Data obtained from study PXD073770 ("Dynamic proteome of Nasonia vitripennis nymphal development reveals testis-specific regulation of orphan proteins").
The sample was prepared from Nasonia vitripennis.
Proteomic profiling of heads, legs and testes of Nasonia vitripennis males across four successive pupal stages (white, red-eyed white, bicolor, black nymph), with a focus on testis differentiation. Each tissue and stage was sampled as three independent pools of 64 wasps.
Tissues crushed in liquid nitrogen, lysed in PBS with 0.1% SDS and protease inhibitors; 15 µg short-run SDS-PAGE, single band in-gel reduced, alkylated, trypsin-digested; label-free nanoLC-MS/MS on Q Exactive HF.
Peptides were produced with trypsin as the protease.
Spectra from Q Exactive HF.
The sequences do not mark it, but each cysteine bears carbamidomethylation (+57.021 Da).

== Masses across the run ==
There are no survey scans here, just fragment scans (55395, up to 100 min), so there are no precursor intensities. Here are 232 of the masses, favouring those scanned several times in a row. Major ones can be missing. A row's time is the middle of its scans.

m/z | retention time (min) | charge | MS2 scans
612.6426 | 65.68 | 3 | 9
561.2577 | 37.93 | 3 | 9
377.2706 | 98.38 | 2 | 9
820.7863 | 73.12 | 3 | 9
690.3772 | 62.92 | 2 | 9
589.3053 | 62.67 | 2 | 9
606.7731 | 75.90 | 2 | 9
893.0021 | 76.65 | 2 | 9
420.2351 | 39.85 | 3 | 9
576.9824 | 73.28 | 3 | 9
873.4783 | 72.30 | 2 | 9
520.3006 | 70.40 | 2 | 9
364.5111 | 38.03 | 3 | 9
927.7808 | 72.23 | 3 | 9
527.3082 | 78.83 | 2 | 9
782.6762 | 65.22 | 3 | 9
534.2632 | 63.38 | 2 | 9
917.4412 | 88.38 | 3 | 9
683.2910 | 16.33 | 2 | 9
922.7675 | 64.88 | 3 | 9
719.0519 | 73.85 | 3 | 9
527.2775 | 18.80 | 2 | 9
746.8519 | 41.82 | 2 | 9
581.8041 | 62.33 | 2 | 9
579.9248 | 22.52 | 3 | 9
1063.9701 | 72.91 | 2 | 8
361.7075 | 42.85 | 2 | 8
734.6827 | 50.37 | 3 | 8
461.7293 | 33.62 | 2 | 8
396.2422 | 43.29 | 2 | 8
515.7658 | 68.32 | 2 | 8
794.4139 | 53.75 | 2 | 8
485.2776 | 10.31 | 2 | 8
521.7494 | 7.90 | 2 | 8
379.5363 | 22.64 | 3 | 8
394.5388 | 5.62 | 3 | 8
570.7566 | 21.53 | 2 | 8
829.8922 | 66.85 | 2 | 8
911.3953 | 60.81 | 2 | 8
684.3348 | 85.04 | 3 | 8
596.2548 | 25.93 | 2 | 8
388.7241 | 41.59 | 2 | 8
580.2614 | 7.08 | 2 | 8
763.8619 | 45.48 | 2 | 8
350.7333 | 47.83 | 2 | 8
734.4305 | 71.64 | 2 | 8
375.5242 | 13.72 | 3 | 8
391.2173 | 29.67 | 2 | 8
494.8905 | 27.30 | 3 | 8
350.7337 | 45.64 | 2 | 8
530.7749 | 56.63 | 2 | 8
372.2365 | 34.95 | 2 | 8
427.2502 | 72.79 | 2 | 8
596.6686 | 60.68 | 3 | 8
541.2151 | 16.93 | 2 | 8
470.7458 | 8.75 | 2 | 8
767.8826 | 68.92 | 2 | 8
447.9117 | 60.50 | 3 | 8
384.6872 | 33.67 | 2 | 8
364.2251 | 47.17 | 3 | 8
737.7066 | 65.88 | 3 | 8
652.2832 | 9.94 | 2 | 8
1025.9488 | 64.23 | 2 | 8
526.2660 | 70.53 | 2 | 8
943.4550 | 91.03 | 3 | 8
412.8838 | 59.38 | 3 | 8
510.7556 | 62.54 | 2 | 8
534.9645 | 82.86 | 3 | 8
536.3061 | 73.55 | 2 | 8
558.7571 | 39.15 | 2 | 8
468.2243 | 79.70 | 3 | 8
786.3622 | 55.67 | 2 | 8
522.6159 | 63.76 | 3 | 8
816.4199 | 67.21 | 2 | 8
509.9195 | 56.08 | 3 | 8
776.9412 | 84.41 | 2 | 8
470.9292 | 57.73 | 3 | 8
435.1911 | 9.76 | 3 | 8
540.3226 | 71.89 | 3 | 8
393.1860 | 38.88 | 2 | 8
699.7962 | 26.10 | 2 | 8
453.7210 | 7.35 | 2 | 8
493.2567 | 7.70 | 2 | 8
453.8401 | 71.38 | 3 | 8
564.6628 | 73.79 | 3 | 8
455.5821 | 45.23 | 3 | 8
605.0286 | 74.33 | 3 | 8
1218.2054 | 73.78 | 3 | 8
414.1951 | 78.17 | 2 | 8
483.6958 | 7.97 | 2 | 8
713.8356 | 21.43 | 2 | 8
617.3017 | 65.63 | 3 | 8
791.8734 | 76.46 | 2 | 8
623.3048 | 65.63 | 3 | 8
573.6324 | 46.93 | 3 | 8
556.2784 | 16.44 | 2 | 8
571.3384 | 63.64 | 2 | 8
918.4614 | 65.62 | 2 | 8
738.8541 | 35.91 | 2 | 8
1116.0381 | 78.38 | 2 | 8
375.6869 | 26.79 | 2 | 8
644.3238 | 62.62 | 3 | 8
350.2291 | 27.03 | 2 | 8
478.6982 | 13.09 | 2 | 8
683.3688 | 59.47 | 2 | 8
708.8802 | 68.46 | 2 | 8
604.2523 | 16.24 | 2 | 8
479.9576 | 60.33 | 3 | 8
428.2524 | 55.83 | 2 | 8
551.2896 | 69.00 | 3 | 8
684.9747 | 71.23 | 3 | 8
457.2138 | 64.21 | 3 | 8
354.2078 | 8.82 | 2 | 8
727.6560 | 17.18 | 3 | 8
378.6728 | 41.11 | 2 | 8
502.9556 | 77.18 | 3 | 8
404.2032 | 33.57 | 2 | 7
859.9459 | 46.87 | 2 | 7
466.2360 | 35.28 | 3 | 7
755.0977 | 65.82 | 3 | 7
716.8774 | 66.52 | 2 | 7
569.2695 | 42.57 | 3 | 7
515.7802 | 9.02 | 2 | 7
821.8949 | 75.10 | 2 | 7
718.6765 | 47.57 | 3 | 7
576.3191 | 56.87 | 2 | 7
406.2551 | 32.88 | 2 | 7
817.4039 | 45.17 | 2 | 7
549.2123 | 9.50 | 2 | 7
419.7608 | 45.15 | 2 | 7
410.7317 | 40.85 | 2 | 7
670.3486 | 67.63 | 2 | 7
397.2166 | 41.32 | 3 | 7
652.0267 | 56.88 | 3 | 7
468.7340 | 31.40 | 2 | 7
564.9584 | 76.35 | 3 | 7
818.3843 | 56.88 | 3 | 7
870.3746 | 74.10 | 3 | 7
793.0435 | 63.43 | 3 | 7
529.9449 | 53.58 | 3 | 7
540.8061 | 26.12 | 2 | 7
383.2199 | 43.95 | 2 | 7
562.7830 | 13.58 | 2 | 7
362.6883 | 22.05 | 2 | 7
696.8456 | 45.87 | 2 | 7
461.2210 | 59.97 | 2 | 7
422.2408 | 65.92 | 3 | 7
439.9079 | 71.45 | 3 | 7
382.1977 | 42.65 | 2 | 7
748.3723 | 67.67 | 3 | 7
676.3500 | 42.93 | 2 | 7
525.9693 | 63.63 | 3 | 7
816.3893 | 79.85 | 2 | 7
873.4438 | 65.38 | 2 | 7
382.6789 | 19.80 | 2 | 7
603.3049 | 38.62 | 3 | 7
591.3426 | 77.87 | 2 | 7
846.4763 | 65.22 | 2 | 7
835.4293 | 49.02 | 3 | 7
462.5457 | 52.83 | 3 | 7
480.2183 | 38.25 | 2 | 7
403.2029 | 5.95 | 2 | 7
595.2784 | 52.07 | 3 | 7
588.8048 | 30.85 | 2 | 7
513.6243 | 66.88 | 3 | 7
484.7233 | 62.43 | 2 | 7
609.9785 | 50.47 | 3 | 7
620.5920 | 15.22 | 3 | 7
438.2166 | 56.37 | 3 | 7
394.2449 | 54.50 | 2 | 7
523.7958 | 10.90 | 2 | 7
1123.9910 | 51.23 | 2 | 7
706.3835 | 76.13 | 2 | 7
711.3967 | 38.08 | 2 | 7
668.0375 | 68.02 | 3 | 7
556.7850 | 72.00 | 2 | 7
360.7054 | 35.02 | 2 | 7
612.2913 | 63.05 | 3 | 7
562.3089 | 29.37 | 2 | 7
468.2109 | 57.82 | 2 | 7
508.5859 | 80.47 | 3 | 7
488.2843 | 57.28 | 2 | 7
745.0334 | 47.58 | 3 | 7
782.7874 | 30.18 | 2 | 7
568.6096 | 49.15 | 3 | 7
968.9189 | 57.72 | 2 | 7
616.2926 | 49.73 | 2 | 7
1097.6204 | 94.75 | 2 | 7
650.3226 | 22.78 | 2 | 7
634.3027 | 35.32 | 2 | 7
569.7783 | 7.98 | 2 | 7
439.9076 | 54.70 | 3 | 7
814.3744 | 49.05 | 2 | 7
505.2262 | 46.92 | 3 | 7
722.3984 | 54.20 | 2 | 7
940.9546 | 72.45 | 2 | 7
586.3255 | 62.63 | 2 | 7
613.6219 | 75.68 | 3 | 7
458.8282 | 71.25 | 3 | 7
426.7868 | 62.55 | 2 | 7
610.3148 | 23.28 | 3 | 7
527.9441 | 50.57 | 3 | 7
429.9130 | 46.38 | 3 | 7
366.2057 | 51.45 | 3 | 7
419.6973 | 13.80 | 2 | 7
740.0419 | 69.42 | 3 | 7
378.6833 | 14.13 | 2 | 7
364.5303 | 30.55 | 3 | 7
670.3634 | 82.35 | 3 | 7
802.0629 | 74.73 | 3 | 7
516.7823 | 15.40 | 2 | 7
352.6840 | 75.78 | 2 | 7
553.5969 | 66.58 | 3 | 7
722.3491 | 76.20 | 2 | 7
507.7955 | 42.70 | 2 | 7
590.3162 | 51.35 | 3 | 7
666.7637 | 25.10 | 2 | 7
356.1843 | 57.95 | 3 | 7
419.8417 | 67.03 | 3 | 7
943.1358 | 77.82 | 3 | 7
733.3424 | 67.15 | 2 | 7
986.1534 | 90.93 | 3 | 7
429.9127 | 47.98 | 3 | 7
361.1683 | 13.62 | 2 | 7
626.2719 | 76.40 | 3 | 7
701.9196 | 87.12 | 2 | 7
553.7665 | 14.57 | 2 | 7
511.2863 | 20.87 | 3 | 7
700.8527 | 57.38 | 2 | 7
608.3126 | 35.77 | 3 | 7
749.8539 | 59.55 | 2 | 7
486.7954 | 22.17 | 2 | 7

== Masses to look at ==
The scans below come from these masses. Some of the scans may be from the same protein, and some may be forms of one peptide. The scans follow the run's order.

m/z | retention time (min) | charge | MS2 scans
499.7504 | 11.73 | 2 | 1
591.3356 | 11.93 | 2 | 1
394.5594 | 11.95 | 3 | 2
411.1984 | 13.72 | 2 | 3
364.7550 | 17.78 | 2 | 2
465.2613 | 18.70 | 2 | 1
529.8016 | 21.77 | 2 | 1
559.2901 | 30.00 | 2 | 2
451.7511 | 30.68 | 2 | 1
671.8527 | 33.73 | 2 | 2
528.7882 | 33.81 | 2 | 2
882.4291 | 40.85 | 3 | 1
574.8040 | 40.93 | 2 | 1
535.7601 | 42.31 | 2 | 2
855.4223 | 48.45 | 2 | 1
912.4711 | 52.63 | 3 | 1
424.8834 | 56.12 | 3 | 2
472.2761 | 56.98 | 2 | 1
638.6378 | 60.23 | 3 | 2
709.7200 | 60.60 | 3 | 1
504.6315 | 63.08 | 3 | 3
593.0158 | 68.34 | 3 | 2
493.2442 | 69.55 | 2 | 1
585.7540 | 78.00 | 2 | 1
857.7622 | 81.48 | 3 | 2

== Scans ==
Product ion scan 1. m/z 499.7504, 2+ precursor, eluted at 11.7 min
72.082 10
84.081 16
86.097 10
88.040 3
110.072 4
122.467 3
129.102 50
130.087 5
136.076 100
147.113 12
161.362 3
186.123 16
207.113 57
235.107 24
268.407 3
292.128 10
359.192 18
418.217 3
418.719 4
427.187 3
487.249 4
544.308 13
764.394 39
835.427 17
Best hit: YAGYGKPDK
Confidence in the match: 0.99
Other candidates: none in contention
From: Rieske domain-containing protein (A0A7M7H9V1)
What each peak is: imm. K-NH3 at 84.081; imm. D at 88.040; y1-H2O at 129.102; y1-NH3 at 130.087; imm. Y at 136.076; y1 at 147.113; GK internal at 186.123; a2 at 207.113; b2 at 235.107; b3 at 292.128; y3 at 359.192; y8²⁺ at 418.217; y5 at 544.308; y7 at 764.394; y8 at 835.427

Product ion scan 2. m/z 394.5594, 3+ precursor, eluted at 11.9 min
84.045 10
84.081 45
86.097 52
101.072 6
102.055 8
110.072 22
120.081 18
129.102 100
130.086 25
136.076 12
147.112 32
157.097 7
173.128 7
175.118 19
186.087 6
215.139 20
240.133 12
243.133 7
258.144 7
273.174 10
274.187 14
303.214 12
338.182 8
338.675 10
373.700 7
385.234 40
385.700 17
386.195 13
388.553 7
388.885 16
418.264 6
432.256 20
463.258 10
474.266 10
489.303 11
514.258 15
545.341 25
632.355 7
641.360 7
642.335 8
Best hit: QKGELHAIGTK
Confidence in the match: 0.90
Other candidates: none in contention
From: Rieske domain-containing protein (A0A7M7H9V1)
What each peak is: imm. E-H2O at 84.045; imm. K-NH3 at 84.081; imm. L/I at 86.097; a1 at 101.072; imm. E at 102.055; imm. H at 110.072; b2-H2O²⁺ at 120.081; y1-H2O at 129.102; y1-NH3 at 130.086; y1 at 147.112; b2-NH3 at 240.133; b6-H2O²⁺ at 338.182; b6-NH3²⁺ at 338.675; b7-H2O²⁺ at 373.700; p-H2O³⁺ at 388.553; p-NH3³⁺ at 388.885; y4 at 418.264; y9²⁺ at 463.258; y5 at 489.303

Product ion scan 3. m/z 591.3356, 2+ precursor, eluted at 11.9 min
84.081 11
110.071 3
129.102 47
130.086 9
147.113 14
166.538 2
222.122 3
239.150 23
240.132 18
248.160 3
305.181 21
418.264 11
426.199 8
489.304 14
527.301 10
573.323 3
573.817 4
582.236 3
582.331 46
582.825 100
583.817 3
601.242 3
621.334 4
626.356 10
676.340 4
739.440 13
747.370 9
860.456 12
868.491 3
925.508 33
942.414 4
The same neutral mass as scan 2, at another charge and at about the same time. Shared peaks include that scan's y1, y4 and y5.
Best hit: QKGELHAIGTK
Confidence in the match: 0.99
Other candidates: none in contention
From: Rieske domain-containing protein (A0A7M7H9V1)
What each peak is: imm. K-NH3 at 84.081; imm. H at 110.071; y1-H2O at 129.102; y1-NH3 at 130.086; y1 at 147.113; b2-H2O at 239.150; b2-NH3 at 240.132; y2 at 248.160; y3 at 305.181; y4 at 418.264; b4-NH3 at 426.199; y5 at 489.304; y10²⁺ at 527.301; p-H2O²⁺ at 582.331; p-NH3²⁺ at 582.825; y6 at 626.356; b6-NH3 at 676.340; y7 at 739.440; b7-NH3 at 747.370; b8-NH3 at 860.456; y8 at 868.491; y9 at 925.508

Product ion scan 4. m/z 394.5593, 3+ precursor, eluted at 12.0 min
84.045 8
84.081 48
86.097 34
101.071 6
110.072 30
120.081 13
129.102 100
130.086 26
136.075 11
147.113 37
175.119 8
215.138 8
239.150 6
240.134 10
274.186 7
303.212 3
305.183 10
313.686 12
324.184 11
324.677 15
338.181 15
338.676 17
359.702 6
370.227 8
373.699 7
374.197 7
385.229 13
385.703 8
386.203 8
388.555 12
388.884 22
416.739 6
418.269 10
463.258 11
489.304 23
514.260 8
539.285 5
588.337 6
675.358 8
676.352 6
Same precursor as scan 2 and at about the same time. The peaks in common include that scan's y1, y4, y5 and y9²⁺.
Best hit: QKGELHAIGTK
Confidence in the match: 0.99
Other candidates: none in contention
From: Rieske domain-containing protein (A0A7M7H9V1)
What each peak is: imm. E-H2O at 84.045; imm. K-NH3 at 84.081; imm. L/I at 86.097; a1 at 101.071; imm. H at 110.072; b2-H2O²⁺ at 120.081; y1-H2O at 129.102; y1-NH3 at 130.086; y1 at 147.113; b2-H2O at 239.150; b2-NH3 at 240.134; y3 at 305.183; y6²⁺ at 313.686; b6-H2O²⁺ at 338.181; b6-NH3²⁺ at 338.676; y7²⁺ at 370.227; b7-H2O²⁺ at 373.699; b7-NH3²⁺ at 374.197; p-H2O³⁺ at 388.555; p-NH3³⁺ at 388.884; y4 at 418.269; y9²⁺ at 463.258; y5 at 489.304; b5-NH3 at 539.285; b6-H2O at 675.358

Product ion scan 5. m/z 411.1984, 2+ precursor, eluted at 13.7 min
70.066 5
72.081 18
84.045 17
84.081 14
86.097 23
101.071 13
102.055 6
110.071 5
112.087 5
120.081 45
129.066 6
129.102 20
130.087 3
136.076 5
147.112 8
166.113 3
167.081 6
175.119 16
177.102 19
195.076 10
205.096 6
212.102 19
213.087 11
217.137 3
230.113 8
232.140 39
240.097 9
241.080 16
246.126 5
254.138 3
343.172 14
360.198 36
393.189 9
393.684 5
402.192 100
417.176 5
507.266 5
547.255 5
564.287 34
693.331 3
Best hit: QEGFQGR
Confidence in the match: 0.99
Other candidates: none in contention
From: Rieske domain-containing protein (A0A7M7H9V1)
What each peak is: imm. E-H2O at 84.045; a1 at 101.071; imm. E at 102.055; imm. R-NH3 at 112.087; imm. F at 120.081; y1 at 175.119; GF-CO internal at 177.102; GF internal at 205.096; a2 at 230.113; y2 at 232.140; b2-H2O at 240.097; b2-NH3 at 241.080; y4²⁺ at 254.138; y3-NH3 at 343.172; y3 at 360.198; p-H2O²⁺ at 402.192; y4 at 507.266; y5-NH3 at 547.255; y5 at 564.287; y6 at 693.331

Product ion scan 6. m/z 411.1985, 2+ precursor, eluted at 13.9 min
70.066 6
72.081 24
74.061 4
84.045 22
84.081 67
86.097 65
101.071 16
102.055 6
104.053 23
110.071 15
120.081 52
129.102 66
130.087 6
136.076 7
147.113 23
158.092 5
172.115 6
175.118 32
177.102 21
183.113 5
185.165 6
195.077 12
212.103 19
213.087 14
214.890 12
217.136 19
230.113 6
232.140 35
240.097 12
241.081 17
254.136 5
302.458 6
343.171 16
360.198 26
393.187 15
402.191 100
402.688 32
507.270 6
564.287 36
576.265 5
Same precursor as scan 5 and at about the same time. Recurring here: scan 5's y1, y2, y3, y4, y4²⁺ and y5.
Best hit: QEGFQGR
Confidence in the match: 0.98
Other candidates: none in contention
From: Rieske domain-containing protein (A0A7M7H9V1)
What each peak is: imm. E-H2O at 84.045; a1 at 101.071; imm. E at 102.055; imm. F at 120.081; y1-NH3 at 158.092; y1 at 175.118; a2 at 230.113; y2 at 232.140; b2-H2O at 240.097; b2-NH3 at 241.081; y4²⁺ at 254.136; y3-NH3 at 343.171; y3 at 360.198; p-H2O²⁺ at 402.191; p-NH3²⁺ at 402.688; y4 at 507.270; y5 at 564.287

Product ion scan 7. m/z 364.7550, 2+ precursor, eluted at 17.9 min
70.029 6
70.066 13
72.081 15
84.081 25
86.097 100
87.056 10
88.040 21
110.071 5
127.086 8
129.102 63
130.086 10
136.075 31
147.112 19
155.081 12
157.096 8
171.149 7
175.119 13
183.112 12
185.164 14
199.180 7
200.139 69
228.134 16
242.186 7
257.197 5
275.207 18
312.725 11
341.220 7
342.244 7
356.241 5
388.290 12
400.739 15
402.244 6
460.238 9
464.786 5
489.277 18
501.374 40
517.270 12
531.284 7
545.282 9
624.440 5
Best hit: unidentified

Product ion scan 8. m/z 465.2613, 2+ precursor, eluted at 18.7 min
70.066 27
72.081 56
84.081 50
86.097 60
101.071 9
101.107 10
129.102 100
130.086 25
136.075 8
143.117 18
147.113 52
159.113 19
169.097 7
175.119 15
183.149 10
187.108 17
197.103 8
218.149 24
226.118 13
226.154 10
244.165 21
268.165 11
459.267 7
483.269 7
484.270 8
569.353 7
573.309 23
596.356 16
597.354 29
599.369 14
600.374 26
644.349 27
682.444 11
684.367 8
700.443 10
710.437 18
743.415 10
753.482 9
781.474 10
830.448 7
Best hit: VSVANGQVR
Confidence in the match: 0.99
Other candidates: none in contention
From: Rieske domain-containing protein (A0A7M7H9V1)
What each peak is: imm. V at 72.081; imm. Q at 101.071; a2 at 159.113; b2-H2O at 169.097; y1 at 175.119; b2 at 187.108; b3-H2O at 268.165; y4 at 459.267; y5 at 573.309; y6 at 644.349; y7 at 743.415; y8 at 830.448

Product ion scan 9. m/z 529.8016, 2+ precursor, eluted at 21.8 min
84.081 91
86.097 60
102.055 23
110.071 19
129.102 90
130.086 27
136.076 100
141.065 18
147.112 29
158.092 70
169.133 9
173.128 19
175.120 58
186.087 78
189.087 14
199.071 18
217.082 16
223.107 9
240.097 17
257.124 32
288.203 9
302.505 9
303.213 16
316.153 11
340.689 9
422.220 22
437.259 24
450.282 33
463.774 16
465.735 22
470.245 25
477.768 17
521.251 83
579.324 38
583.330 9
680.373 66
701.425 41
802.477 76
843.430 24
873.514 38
Best hit: NAATGLDIKR
Confidence in the match: 0.99
Other candidates: none in contention
From: Rieske domain-containing protein (A0A7M7H9V1)
What each peak is: imm. K-NH3 at 84.081; imm. L/I at 86.097; a2 at 158.092; y1 at 175.120; b2 at 186.087; b3-NH3 at 240.097; b3 at 257.124; y2 at 303.213; y8²⁺ at 437.259; y9-H2O²⁺ at 463.774; y6 at 701.425; y7 at 802.477; y8 at 873.514
Likely interfering peptide: ESYTEFKR [z=2] - b2 at 217.082; y3 at 450.282; y4 at 579.324; y5 at 680.373; y6 at 843.430

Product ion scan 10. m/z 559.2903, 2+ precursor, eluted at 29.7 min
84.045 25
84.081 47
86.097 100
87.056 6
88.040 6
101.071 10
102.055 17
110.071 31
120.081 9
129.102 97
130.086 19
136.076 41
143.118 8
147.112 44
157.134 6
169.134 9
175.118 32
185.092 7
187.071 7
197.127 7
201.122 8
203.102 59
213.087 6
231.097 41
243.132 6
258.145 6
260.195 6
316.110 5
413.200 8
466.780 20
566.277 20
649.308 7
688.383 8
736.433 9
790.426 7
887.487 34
Best hit: TEAQDEAIIK
Confidence in the match: 0.90
Other candidates: none in contention
From: Uncharacterized protein (A0A7M7LVB9)
What each peak is: imm. E-H2O at 84.045; imm. K-NH3 at 84.081; imm. L/I at 86.097; imm. D at 88.040; imm. Q at 101.071; imm. E at 102.055; y1-H2O at 129.102; y1-NH3 at 130.086; y1 at 147.112; a2 at 203.102; b2-H2O at 213.087; b2 at 231.097; y2 at 260.195; DEA internal at 316.110; y6 at 688.383; y8 at 887.487

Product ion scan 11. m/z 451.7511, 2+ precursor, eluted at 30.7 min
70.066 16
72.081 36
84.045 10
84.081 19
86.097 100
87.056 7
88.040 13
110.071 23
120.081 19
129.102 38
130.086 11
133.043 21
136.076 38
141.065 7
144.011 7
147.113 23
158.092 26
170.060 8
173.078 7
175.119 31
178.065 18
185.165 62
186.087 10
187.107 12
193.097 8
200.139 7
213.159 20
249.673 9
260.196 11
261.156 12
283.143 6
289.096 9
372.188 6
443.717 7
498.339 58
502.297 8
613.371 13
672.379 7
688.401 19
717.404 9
Compared with scan 9, the neutral mass is about 156.10 Da lighter. Shared peaks include that scan's b2. Moved by the same mass: scan 9's y2 to 147.113 (y1 here), y8 to 717.404 (y7 here).
Best hit: NAATGLDIK
Confidence in the match: 0.90
Other candidates: none in contention
From: Rieske domain-containing protein (A0A7M7H9V1)
What each peak is: imm. K-NH3 at 84.081; imm. L/I at 86.097; a1 at 87.056; imm. D at 88.040; y1-H2O at 129.102; y1-NH3 at 130.086; y1 at 147.113; a2 at 158.092; b2 at 186.087; y2 at 260.196; y7 at 717.404

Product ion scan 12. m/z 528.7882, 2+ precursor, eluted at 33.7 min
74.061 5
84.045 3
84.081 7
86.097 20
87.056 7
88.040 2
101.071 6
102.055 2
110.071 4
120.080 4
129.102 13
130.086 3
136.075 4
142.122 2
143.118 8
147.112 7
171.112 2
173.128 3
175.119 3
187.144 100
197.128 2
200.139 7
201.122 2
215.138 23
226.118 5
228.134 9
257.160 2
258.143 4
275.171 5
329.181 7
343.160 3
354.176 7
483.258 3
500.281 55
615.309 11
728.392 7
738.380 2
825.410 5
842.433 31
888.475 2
Best hit: TLNLDPQQK
Confidence in the match: 0.99
Other candidates: none in contention
From: Rieske domain-containing protein (A0A7M7H9V1)
What each peak is: a1 at 74.061; imm. Q-NH3 at 84.045; imm. K-NH3 at 84.081; imm. L/I at 86.097; imm. N at 87.056; imm. D at 88.040; imm. Q at 101.071; y1-H2O at 129.102; y1-NH3 at 130.086; y1 at 147.112; a2 at 187.144; b2-H2O at 197.128; LN-CO internal at 200.139; b2 at 215.138; PQ internal at 226.118; LN internal at 228.134; y2-H2O at 257.160; y2-NH3 at 258.143; y2 at 275.171; b3 at 329.181; NLD internal at 343.160; PQQ internal at 354.176; y4-NH3 at 483.258; y4 at 500.281; y5 at 615.309; y6 at 728.392; y7-NH3 at 825.410; y7 at 842.433

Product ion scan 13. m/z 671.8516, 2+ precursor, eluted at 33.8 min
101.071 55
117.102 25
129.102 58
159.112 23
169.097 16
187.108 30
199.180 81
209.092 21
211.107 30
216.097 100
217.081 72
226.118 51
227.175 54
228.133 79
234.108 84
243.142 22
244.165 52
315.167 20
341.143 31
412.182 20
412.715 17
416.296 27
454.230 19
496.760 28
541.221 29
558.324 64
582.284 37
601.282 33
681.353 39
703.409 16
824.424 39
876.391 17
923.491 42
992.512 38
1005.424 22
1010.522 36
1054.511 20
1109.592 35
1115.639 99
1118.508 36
Best hit: NKPQDLQVSVQS
Confidence in the match: 0.90
Other candidates: none in contention
From: Rieske domain-containing protein (A0A7M7H9V1)
What each peak is: imm. Q at 101.071; y2-H2O at 216.097; y2-NH3 at 217.081; b2-NH3 at 226.118; y2 at 234.108; b2 at 243.142; y3-H2O at 315.167; PQD internal at 341.143; b7²⁺ at 412.715; PQDL internal at 454.230; b9-H2O²⁺ at 496.760; PQDLQ internal at 582.284; PQDLQV internal at 681.353; b7 at 824.424; b8 at 923.491; b9-H2O at 992.512; b9 at 1010.522; b10 at 1109.592

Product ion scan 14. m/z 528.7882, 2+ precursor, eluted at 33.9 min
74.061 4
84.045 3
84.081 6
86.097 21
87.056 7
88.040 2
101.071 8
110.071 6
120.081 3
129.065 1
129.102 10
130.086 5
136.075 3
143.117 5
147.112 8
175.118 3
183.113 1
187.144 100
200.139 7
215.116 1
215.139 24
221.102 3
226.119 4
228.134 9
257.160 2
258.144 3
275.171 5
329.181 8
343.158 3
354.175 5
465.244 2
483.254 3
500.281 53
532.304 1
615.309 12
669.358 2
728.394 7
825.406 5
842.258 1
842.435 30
The same precursor as scan 12 and at about the same time. The peaks in common include scan 12's b2, b3, y1, y2, y4, y5, y6 and y7.
Best hit: TLNLDPQQK
Confidence in the match: 0.99
Other candidates: none in contention
From: Rieske domain-containing protein (A0A7M7H9V1)
What each peak is: a1 at 74.061; imm. Q-NH3 at 84.045; imm. K-NH3 at 84.081; imm. L/I at 86.097; imm. N at 87.056; imm. D at 88.040; imm. Q at 101.071; y1-H2O at 129.102; y1-NH3 at 130.086; y1 at 147.112; a2 at 187.144; LN-CO internal at 200.139; b2 at 215.139; PQ internal at 226.119; LN internal at 228.134; y2-H2O at 257.160; y2-NH3 at 258.144; y2 at 275.171; b3 at 329.181; NLD internal at 343.158; PQQ internal at 354.175; y4-NH3 at 483.254; y4 at 500.281; y5 at 615.309; y6 at 728.394; y7-NH3 at 825.406; y7 at 842.435

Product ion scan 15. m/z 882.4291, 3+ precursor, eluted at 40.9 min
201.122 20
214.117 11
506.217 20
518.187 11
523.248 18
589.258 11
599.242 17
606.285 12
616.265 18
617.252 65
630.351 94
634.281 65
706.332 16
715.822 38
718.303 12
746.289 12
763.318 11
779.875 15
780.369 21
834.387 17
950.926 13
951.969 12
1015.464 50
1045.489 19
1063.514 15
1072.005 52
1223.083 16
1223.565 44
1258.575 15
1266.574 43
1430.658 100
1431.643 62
Best hit: ISSSQLEENVKPSNSPNQSLSEDR
Confidence in the match: 0.90
Other candidates: none in contention
From: Uncharacterized protein (A0A7M7LVB9)
What each peak is: b2 at 201.122; NV internal at 214.117; y4 at 506.217; y9²⁺ at 523.248; y6 at 706.332; y13²⁺ at 715.822; y14²⁺ at 779.875; y7 at 834.387; y18²⁺ at 1015.464; y9 at 1045.489; y19-NH3²⁺ at 1063.514; y19²⁺ at 1072.005; y22²⁺ at 1223.083; y23²⁺ at 1266.574; y13 at 1430.658

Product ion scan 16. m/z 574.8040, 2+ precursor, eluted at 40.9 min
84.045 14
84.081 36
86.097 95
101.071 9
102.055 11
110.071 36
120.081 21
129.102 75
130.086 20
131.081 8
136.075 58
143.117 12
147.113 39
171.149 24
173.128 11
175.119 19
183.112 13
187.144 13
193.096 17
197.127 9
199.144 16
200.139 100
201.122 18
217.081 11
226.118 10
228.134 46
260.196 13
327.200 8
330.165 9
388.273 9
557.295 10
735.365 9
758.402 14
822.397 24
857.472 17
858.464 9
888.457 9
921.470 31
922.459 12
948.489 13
Best hit: NIVSNVEM(+15.99)VK
Confidence in the match: 0.90
Other candidates: none in contention
From: Luciferin 4-monooxygenase (A0A7M7IRQ6)
What each peak is: imm. E-H2O at 84.045; imm. K-NH3 at 84.081; imm. L/I at 86.097; imm. E at 102.055; y1-H2O at 129.102; y1-NH3 at 130.086; y1 at 147.113; a2 at 200.139; b2 at 228.134; b3 at 327.200; y6 at 735.365; y7-CH4SO at 758.402; y7 at 822.397; y8-CH4SO at 857.472; y8 at 921.470

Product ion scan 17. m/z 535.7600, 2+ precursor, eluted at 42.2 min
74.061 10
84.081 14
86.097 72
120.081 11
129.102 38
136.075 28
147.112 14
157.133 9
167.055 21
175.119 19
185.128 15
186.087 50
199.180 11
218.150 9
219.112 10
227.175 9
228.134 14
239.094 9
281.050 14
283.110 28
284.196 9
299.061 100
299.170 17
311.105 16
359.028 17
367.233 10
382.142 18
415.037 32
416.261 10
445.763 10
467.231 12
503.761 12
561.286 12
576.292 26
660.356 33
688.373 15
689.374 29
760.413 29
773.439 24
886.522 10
Best hit: M(+15.99)YAICGAIR
Confidence in the match: 0.99
Other candidates: none in contention
From: Small ribosomal subunit protein eS21 (A0A7M7IPR2)
What each peak is: imm. L/I at 86.097; imm. Y at 136.075; y1 at 175.119; a2 at 283.110; b2 at 311.105; b3 at 382.142; y4 at 416.261; p-CH4SO²⁺ at 503.761; y5 at 576.292; y6 at 689.374; y7 at 760.413

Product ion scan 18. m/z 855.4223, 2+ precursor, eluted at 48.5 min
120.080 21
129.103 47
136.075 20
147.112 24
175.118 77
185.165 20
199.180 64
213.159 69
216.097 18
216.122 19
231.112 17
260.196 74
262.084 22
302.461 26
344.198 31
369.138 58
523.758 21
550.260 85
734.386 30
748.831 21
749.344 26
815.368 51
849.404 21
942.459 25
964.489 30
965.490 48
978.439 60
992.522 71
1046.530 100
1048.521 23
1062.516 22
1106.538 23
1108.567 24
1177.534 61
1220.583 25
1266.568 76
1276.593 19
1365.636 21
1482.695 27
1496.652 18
Best hit: IVMVCKEDALPYDR picked at isotope +1
Confidence in the match: 0.99
Other candidates: none in contention
From: Rieske domain-containing protein (A0A7M7H9V1)
What each peak is: imm. Y at 136.075; y1 at 175.118; a2 at 185.165; b2 at 213.159; b3 at 344.198; b9²⁺ at 523.758; y4 at 550.260; y6 at 734.386; y12²⁺ at 748.831; y7 at 849.404; y8 at 978.439; y9 at 1106.538; y10 at 1266.568; y11 at 1365.636

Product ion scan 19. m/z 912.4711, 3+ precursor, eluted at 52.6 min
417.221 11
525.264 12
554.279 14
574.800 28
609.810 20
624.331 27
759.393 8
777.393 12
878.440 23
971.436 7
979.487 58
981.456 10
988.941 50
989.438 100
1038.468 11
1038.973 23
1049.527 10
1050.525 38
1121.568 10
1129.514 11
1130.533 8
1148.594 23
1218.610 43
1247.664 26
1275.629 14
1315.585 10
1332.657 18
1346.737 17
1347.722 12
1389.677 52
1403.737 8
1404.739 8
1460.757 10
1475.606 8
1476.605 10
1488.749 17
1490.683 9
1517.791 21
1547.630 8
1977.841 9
Best hit: LKEDHPETVVVVGGGPAATTCVETLR
Confidence in the match: 0.90
Other candidates: none in contention
From: Rieske domain-containing protein (A0A7M7H9V1)
What each peak is: b9²⁺ at 525.264; b10²⁺ at 574.800; y11²⁺ at 609.810; b11²⁺ at 624.331; b15²⁺ at 759.393; y6 at 777.393; y7 at 878.440; y8 at 979.487; b9 at 1049.527; y9 at 1050.525; y10 at 1121.568; b10 at 1148.594; y11 at 1218.610; b11 at 1247.664; y12 at 1275.629; y13 at 1332.657; b12 at 1346.737; y14 at 1389.677; b13 at 1403.737; b13 M+1 at 1404.739; b14 at 1460.757; y15 at 1488.749; b15 at 1517.791
Likely interfering peptide: NNQDSVVPGLYACGESACASVHGANR [z=3] - y4 at 417.221; y5 at 554.279; y11 at 1129.514; y13 at 1315.585; y14 at 1475.606

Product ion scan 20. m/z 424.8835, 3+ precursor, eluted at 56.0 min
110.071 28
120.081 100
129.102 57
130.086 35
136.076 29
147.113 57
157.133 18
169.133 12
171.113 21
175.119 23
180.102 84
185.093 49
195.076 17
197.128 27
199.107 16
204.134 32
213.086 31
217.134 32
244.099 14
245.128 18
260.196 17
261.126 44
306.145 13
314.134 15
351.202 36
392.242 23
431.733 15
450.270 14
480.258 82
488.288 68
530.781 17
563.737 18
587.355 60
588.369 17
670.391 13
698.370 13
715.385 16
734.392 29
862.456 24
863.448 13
Best hit: DPTPFQHVFGK
Confidence in the match: 0.99
Other candidates: none in contention
From: Rieske domain-containing protein (A0A7M7H9V1)
What each peak is: imm. H at 110.071; imm. F at 120.081; y1-H2O at 129.102; y1-NH3 at 130.086; y1 at 147.113; PT-CO internal at 171.113; a2 at 185.093; b2-H2O at 195.076; PT internal at 199.107; y2 at 204.134; b2 at 213.086; PF-CO internal at 217.134; PF internal at 245.128; b3 at 314.134; y3 at 351.202; y7²⁺ at 431.733; y4 at 450.270; y8²⁺ at 480.258; y9²⁺ at 530.781; y6 at 715.385; y7 at 862.456

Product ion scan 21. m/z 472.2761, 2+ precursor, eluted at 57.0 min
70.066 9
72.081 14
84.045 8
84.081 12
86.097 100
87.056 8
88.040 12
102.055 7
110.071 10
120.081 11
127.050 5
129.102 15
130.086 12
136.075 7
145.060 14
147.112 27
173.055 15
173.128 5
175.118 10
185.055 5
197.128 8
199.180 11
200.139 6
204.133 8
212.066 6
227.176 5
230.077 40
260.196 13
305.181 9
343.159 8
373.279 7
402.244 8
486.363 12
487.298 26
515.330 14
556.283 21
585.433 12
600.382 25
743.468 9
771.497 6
Best hit: DGGEVLLIK
Confidence in the match: 0.99
Other candidates: none in contention
From: Rieske domain-containing protein (A0A7M7H9V1)
What each peak is: imm. V at 72.081; imm. E-H2O at 84.045; imm. K-NH3 at 84.081; imm. L/I at 86.097; a1 at 88.040; imm. E at 102.055; y1-H2O at 129.102; y1-NH3 at 130.086; a2 at 145.060; y1 at 147.112; b2 at 173.055; LL-CO internal at 199.180; b3-H2O at 212.066; LL internal at 227.176; b3 at 230.077; y2 at 260.196; GGEV internal at 343.159; y3 at 373.279; y4 at 486.363; y5 at 585.433; y7 at 771.497

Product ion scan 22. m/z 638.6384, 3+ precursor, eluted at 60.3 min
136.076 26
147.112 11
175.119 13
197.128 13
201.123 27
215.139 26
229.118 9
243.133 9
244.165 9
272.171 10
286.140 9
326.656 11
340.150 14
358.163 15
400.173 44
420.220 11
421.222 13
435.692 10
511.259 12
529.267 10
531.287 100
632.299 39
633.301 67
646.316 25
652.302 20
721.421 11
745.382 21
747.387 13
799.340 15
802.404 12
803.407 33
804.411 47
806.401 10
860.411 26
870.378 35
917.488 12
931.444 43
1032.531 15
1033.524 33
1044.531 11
Best hit: DHASIQM(+15.99)ALADVDPTTGR
Confidence in the match: 0.99
Other candidates: none in contention
From: Small ribosomal subunit protein eS21 (A0A7M7IPR2)
What each peak is: y1 at 175.119; SI internal at 201.123; ADV internal at 286.140; b6²⁺ at 326.656; b7²⁺ at 400.173; b8²⁺ at 435.692; y5 at 531.287; y6 at 646.316; b6 at 652.302; y7 at 745.382; b7 at 799.340; y8 at 860.411; b8 at 870.378; y9 at 931.444; y10 at 1044.531

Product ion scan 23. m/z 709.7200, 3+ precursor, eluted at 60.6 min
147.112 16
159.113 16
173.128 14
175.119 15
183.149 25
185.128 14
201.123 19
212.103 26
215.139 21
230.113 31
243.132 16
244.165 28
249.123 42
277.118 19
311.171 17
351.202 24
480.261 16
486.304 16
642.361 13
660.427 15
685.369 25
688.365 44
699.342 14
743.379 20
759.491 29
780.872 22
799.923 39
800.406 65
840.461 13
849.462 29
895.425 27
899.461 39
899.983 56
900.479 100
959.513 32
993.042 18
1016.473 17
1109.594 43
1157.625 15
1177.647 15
Relative to scan 20, this peptide measures about 854.51 Da heavier. The peaks in common include scan 20's y1, y3 and y8²⁺.
Best hit: AASVTVIGRDPTPFQHVFGK
Confidence in the match: 0.99
Other candidates: none in contention
From: Rieske domain-containing protein (A0A7M7H9V1)
What each peak is: y1 at 147.112; b3-H2O at 212.103; b3 at 230.113; b4-H2O at 311.171; y3 at 351.202; y8²⁺ at 480.261; y13²⁺ at 743.379; y14²⁺ at 799.923; y15-H2O²⁺ at 840.461; y15²⁺ at 849.462; y16²⁺ at 899.983; y16²⁺ M+1 at 900.479; y8 at 959.513; y18²⁺ at 993.042; y10 at 1157.625

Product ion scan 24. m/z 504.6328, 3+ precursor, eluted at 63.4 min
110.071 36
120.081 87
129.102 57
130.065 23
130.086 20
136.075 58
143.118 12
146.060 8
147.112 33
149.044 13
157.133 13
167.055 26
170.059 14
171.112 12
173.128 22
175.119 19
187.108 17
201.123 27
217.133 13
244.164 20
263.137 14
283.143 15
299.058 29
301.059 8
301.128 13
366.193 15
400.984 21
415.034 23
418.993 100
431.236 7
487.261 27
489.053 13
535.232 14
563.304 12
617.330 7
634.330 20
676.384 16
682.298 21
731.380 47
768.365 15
Best hit: KKEGSSLQSLIPPK
Confidence in the match: 0.60
Other candidates: none in contention
From: Integrator complex subunit 1 (100121653, A0A7M7GG27), if the peptide is right
What each peak is: b2²⁺ at 129.102; y1-NH3 at 130.086; y1 at 147.112; y3²⁺ at 171.112; y2 at 244.164; b6 at 617.330

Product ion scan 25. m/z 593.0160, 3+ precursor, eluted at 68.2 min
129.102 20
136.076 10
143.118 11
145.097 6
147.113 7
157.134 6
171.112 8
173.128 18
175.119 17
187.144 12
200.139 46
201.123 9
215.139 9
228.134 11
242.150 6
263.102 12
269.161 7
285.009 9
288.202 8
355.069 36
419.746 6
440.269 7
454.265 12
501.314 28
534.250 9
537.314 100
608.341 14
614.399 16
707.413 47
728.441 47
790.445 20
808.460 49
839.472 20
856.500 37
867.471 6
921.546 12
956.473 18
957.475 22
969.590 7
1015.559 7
Best hit: KPDLPGVTLQNINVIR
Confidence in the match: 0.99
Other candidates: none in contention
From: Rieske domain-containing protein (A0A7M7H9V1)
What each peak is: VT-CO internal at 173.128; y1 at 175.119; TL-CO internal at 187.144; NI-CO internal at 200.139; VT internal at 201.123; TL internal at 215.139; NI internal at 228.134; LQ internal at 242.150; y2 at 288.202; b4 at 454.265; y4 at 501.314; b6 at 608.341; y5 at 614.399; b7 at 707.413; y6 at 728.441; b8-H2O at 790.445; b8 at 808.460; y7-NH3 at 839.472; y7 at 856.500; b9 at 921.546; y8 at 969.590

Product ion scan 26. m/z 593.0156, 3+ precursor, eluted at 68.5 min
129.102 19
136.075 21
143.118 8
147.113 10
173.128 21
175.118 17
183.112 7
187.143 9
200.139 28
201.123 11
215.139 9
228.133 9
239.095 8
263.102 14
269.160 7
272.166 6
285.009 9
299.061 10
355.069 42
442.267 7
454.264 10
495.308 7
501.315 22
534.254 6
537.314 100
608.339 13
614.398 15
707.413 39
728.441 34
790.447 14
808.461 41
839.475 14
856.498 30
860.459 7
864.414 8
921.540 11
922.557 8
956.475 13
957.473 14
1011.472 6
The same precursor as scan 25 and at about the same time. Recurring here: scan 25's b7, b8, b9, y1, y4, y5, y6 and y7.
Best hit: KPDLPGVTLQNINVIR
Confidence in the match: 0.99
Other candidates: none in contention
From: Rieske domain-containing protein (A0A7M7H9V1)
What each peak is: y1 at 175.118; VTLQ internal at 442.267; b4 at 454.264; y4 at 501.315; b6 at 608.339; y5 at 614.398; b7 at 707.413; y6 at 728.441; b8-H2O at 790.447; b8 at 808.461; y7-NH3 at 839.475; y7 at 856.498; b9 at 921.540

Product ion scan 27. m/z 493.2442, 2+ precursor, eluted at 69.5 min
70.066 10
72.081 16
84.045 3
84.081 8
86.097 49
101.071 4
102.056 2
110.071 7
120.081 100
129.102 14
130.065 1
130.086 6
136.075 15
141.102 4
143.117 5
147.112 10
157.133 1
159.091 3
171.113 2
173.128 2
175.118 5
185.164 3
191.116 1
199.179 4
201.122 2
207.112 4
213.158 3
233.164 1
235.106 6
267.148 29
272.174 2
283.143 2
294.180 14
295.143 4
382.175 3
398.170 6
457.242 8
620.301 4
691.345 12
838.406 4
Best hit: FFAYYFK
Confidence in the match: 0.99
Other candidates: none in contention
From: Rieske domain-containing protein (A0A7M7H9V1)
What each peak is: imm. K-NH3 at 84.081; imm. F at 120.081; y1-H2O at 129.102; y1-NH3 at 130.086; imm. Y at 136.075; y1 at 147.112; AY-CO internal at 207.112; AY internal at 235.106; a2 at 267.148; y2 at 294.180; b2 at 295.143; FAY internal at 382.175; AYY internal at 398.170; y3 at 457.242; y4 at 620.301; y5 at 691.345; y6 at 838.406

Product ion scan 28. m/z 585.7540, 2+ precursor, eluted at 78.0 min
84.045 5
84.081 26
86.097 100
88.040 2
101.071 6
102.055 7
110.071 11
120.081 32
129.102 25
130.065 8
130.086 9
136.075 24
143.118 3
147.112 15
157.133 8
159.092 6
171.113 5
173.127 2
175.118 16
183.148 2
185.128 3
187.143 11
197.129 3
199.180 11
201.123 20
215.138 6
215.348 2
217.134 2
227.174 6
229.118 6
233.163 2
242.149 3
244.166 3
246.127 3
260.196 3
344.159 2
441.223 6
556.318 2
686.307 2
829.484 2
Best hit: unidentified

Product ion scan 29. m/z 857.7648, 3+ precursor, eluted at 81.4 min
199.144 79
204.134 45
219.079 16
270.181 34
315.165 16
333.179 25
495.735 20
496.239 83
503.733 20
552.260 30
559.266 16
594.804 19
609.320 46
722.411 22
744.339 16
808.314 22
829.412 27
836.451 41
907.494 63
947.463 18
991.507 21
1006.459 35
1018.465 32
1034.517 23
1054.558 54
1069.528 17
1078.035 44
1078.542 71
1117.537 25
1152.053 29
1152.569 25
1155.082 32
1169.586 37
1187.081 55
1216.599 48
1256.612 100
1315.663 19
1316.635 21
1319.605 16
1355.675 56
Best hit: VVAM(+15.99)SSSGRDPIVSDFANLLYEGK
Confidence in the match: 0.99
Other candidates: none in contention
From: Rieske domain-containing protein (A0A7M7H9V1)
What each peak is: b2 at 199.144; y2 at 204.134; AM(+15.99) internal at 219.079; b3 at 270.181; y3-H2O at 315.165; y3 at 333.179; y4 at 496.239; b10²⁺ at 503.733; b11²⁺ at 552.260; y5 at 609.320; y6 at 722.411; y7 at 836.451; y8 at 907.494; b10 at 1006.459; y19²⁺ at 1034.517; y9 at 1054.558; y20-NH3²⁺ at 1069.528; y20²⁺ at 1078.035; y20²⁺ M+1 at 1078.542; y10 at 1169.586; y22²⁺ at 1187.081; b12 at 1216.599; y11 at 1256.612; b13 at 1315.663; y12 at 1355.675

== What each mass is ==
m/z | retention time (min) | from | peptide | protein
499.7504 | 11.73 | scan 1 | YAGYGKPDK | Rieske domain-containing protein (A0A7M7H9V1)
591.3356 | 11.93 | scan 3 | QKGELHAIGTK | Rieske domain-containing protein (A0A7M7H9V1)
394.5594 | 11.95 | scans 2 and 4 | QKGELHAIGTK | Rieske domain-containing protein (A0A7M7H9V1)
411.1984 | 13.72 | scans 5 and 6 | QEGFQGR | Rieske domain-containing protein (A0A7M7H9V1)
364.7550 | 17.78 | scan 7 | unknown | -
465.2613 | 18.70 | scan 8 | VSVANGQVR | Rieske domain-containing protein (A0A7M7H9V1)
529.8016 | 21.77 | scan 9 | NAATGLDIKR | Rieske domain-containing protein (A0A7M7H9V1)
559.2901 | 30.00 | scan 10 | TEAQDEAIIK | Uncharacterized protein (A0A7M7LVB9)
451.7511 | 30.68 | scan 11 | NAATGLDIK | Rieske domain-containing protein (A0A7M7H9V1)
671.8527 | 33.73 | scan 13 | NKPQDLQVSVQS | Rieske domain-containing protein (A0A7M7H9V1)
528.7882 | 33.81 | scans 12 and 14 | TLNLDPQQK | Rieske domain-containing protein (A0A7M7H9V1)
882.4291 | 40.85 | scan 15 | ISSSQLEENVKPSNSPNQSLSEDR | Uncharacterized protein (A0A7M7LVB9)
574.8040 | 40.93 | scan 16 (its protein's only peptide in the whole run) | NIVSNVEM(+15.99)VK | Luciferin 4-monooxygenase (A0A7M7IRQ6) (rests on one peptide)
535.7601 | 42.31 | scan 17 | M(+15.99)YAICGAIR | Small ribosomal subunit protein eS21 (A0A7M7IPR2)
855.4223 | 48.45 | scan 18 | IVMVCKEDALPYDR picked at isotope +1 | Rieske domain-containing protein (A0A7M7H9V1)
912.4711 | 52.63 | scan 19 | LKEDHPETVVVVGGGPAATTCVETLR | Rieske domain-containing protein (A0A7M7H9V1)
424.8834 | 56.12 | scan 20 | DPTPFQHVFGK | Rieske domain-containing protein (A0A7M7H9V1)
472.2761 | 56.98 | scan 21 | DGGEVLLIK | Rieske domain-containing protein (A0A7M7H9V1)
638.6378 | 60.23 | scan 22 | DHASIQM(+15.99)ALADVDPTTGR | Small ribosomal subunit protein eS21 (A0A7M7IPR2)
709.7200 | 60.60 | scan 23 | AASVTVIGRDPTPFQHVFGK | Rieske domain-containing protein (A0A7M7H9V1)
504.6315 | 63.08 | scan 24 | KKEGSSLQSLIPPK (uncertain) | Integrator complex subunit 1 (A0A7M7GG27), if the peptide is right
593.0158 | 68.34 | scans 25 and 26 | KPDLPGVTLQNINVIR | Rieske domain-containing protein (A0A7M7H9V1)
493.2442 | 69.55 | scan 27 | FFAYYFK | Rieske domain-containing protein (A0A7M7H9V1)
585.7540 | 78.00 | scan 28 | unknown | -
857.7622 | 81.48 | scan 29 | VVAM(+15.99)SSSGRDPIVSDFANLLYEGK | Rieske domain-containing protein (A0A7M7H9V1)

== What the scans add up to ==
- Scans 1, 2, 3, 4, 5, 6, 8, 9, 11, 12, 13, 14, 18, 19, 20, 21, 23, 25, 26, 27 and 29: 16 peptides of Rieske domain-containing protein (A0A7M7H9V1). These scans cover residues 30-49, 97-105, 125-171, 177-185, 204-213, 239-254, 292-311, 463-471, 483-489, 493-516 and 533-544 of its 587 residues.
- Scans 10 and 15: 2 peptides of Uncharacterized protein (A0A7M7LVB9). These scans cover residues 902-911 and 1022-1045 of its 1372 residues.
- Scans 17 and 22: 2 peptides of Small ribosomal subunit protein eS21 (A0A7M7IPR2). These scans cover residues 44-61 and 68-76 of its 99 residues.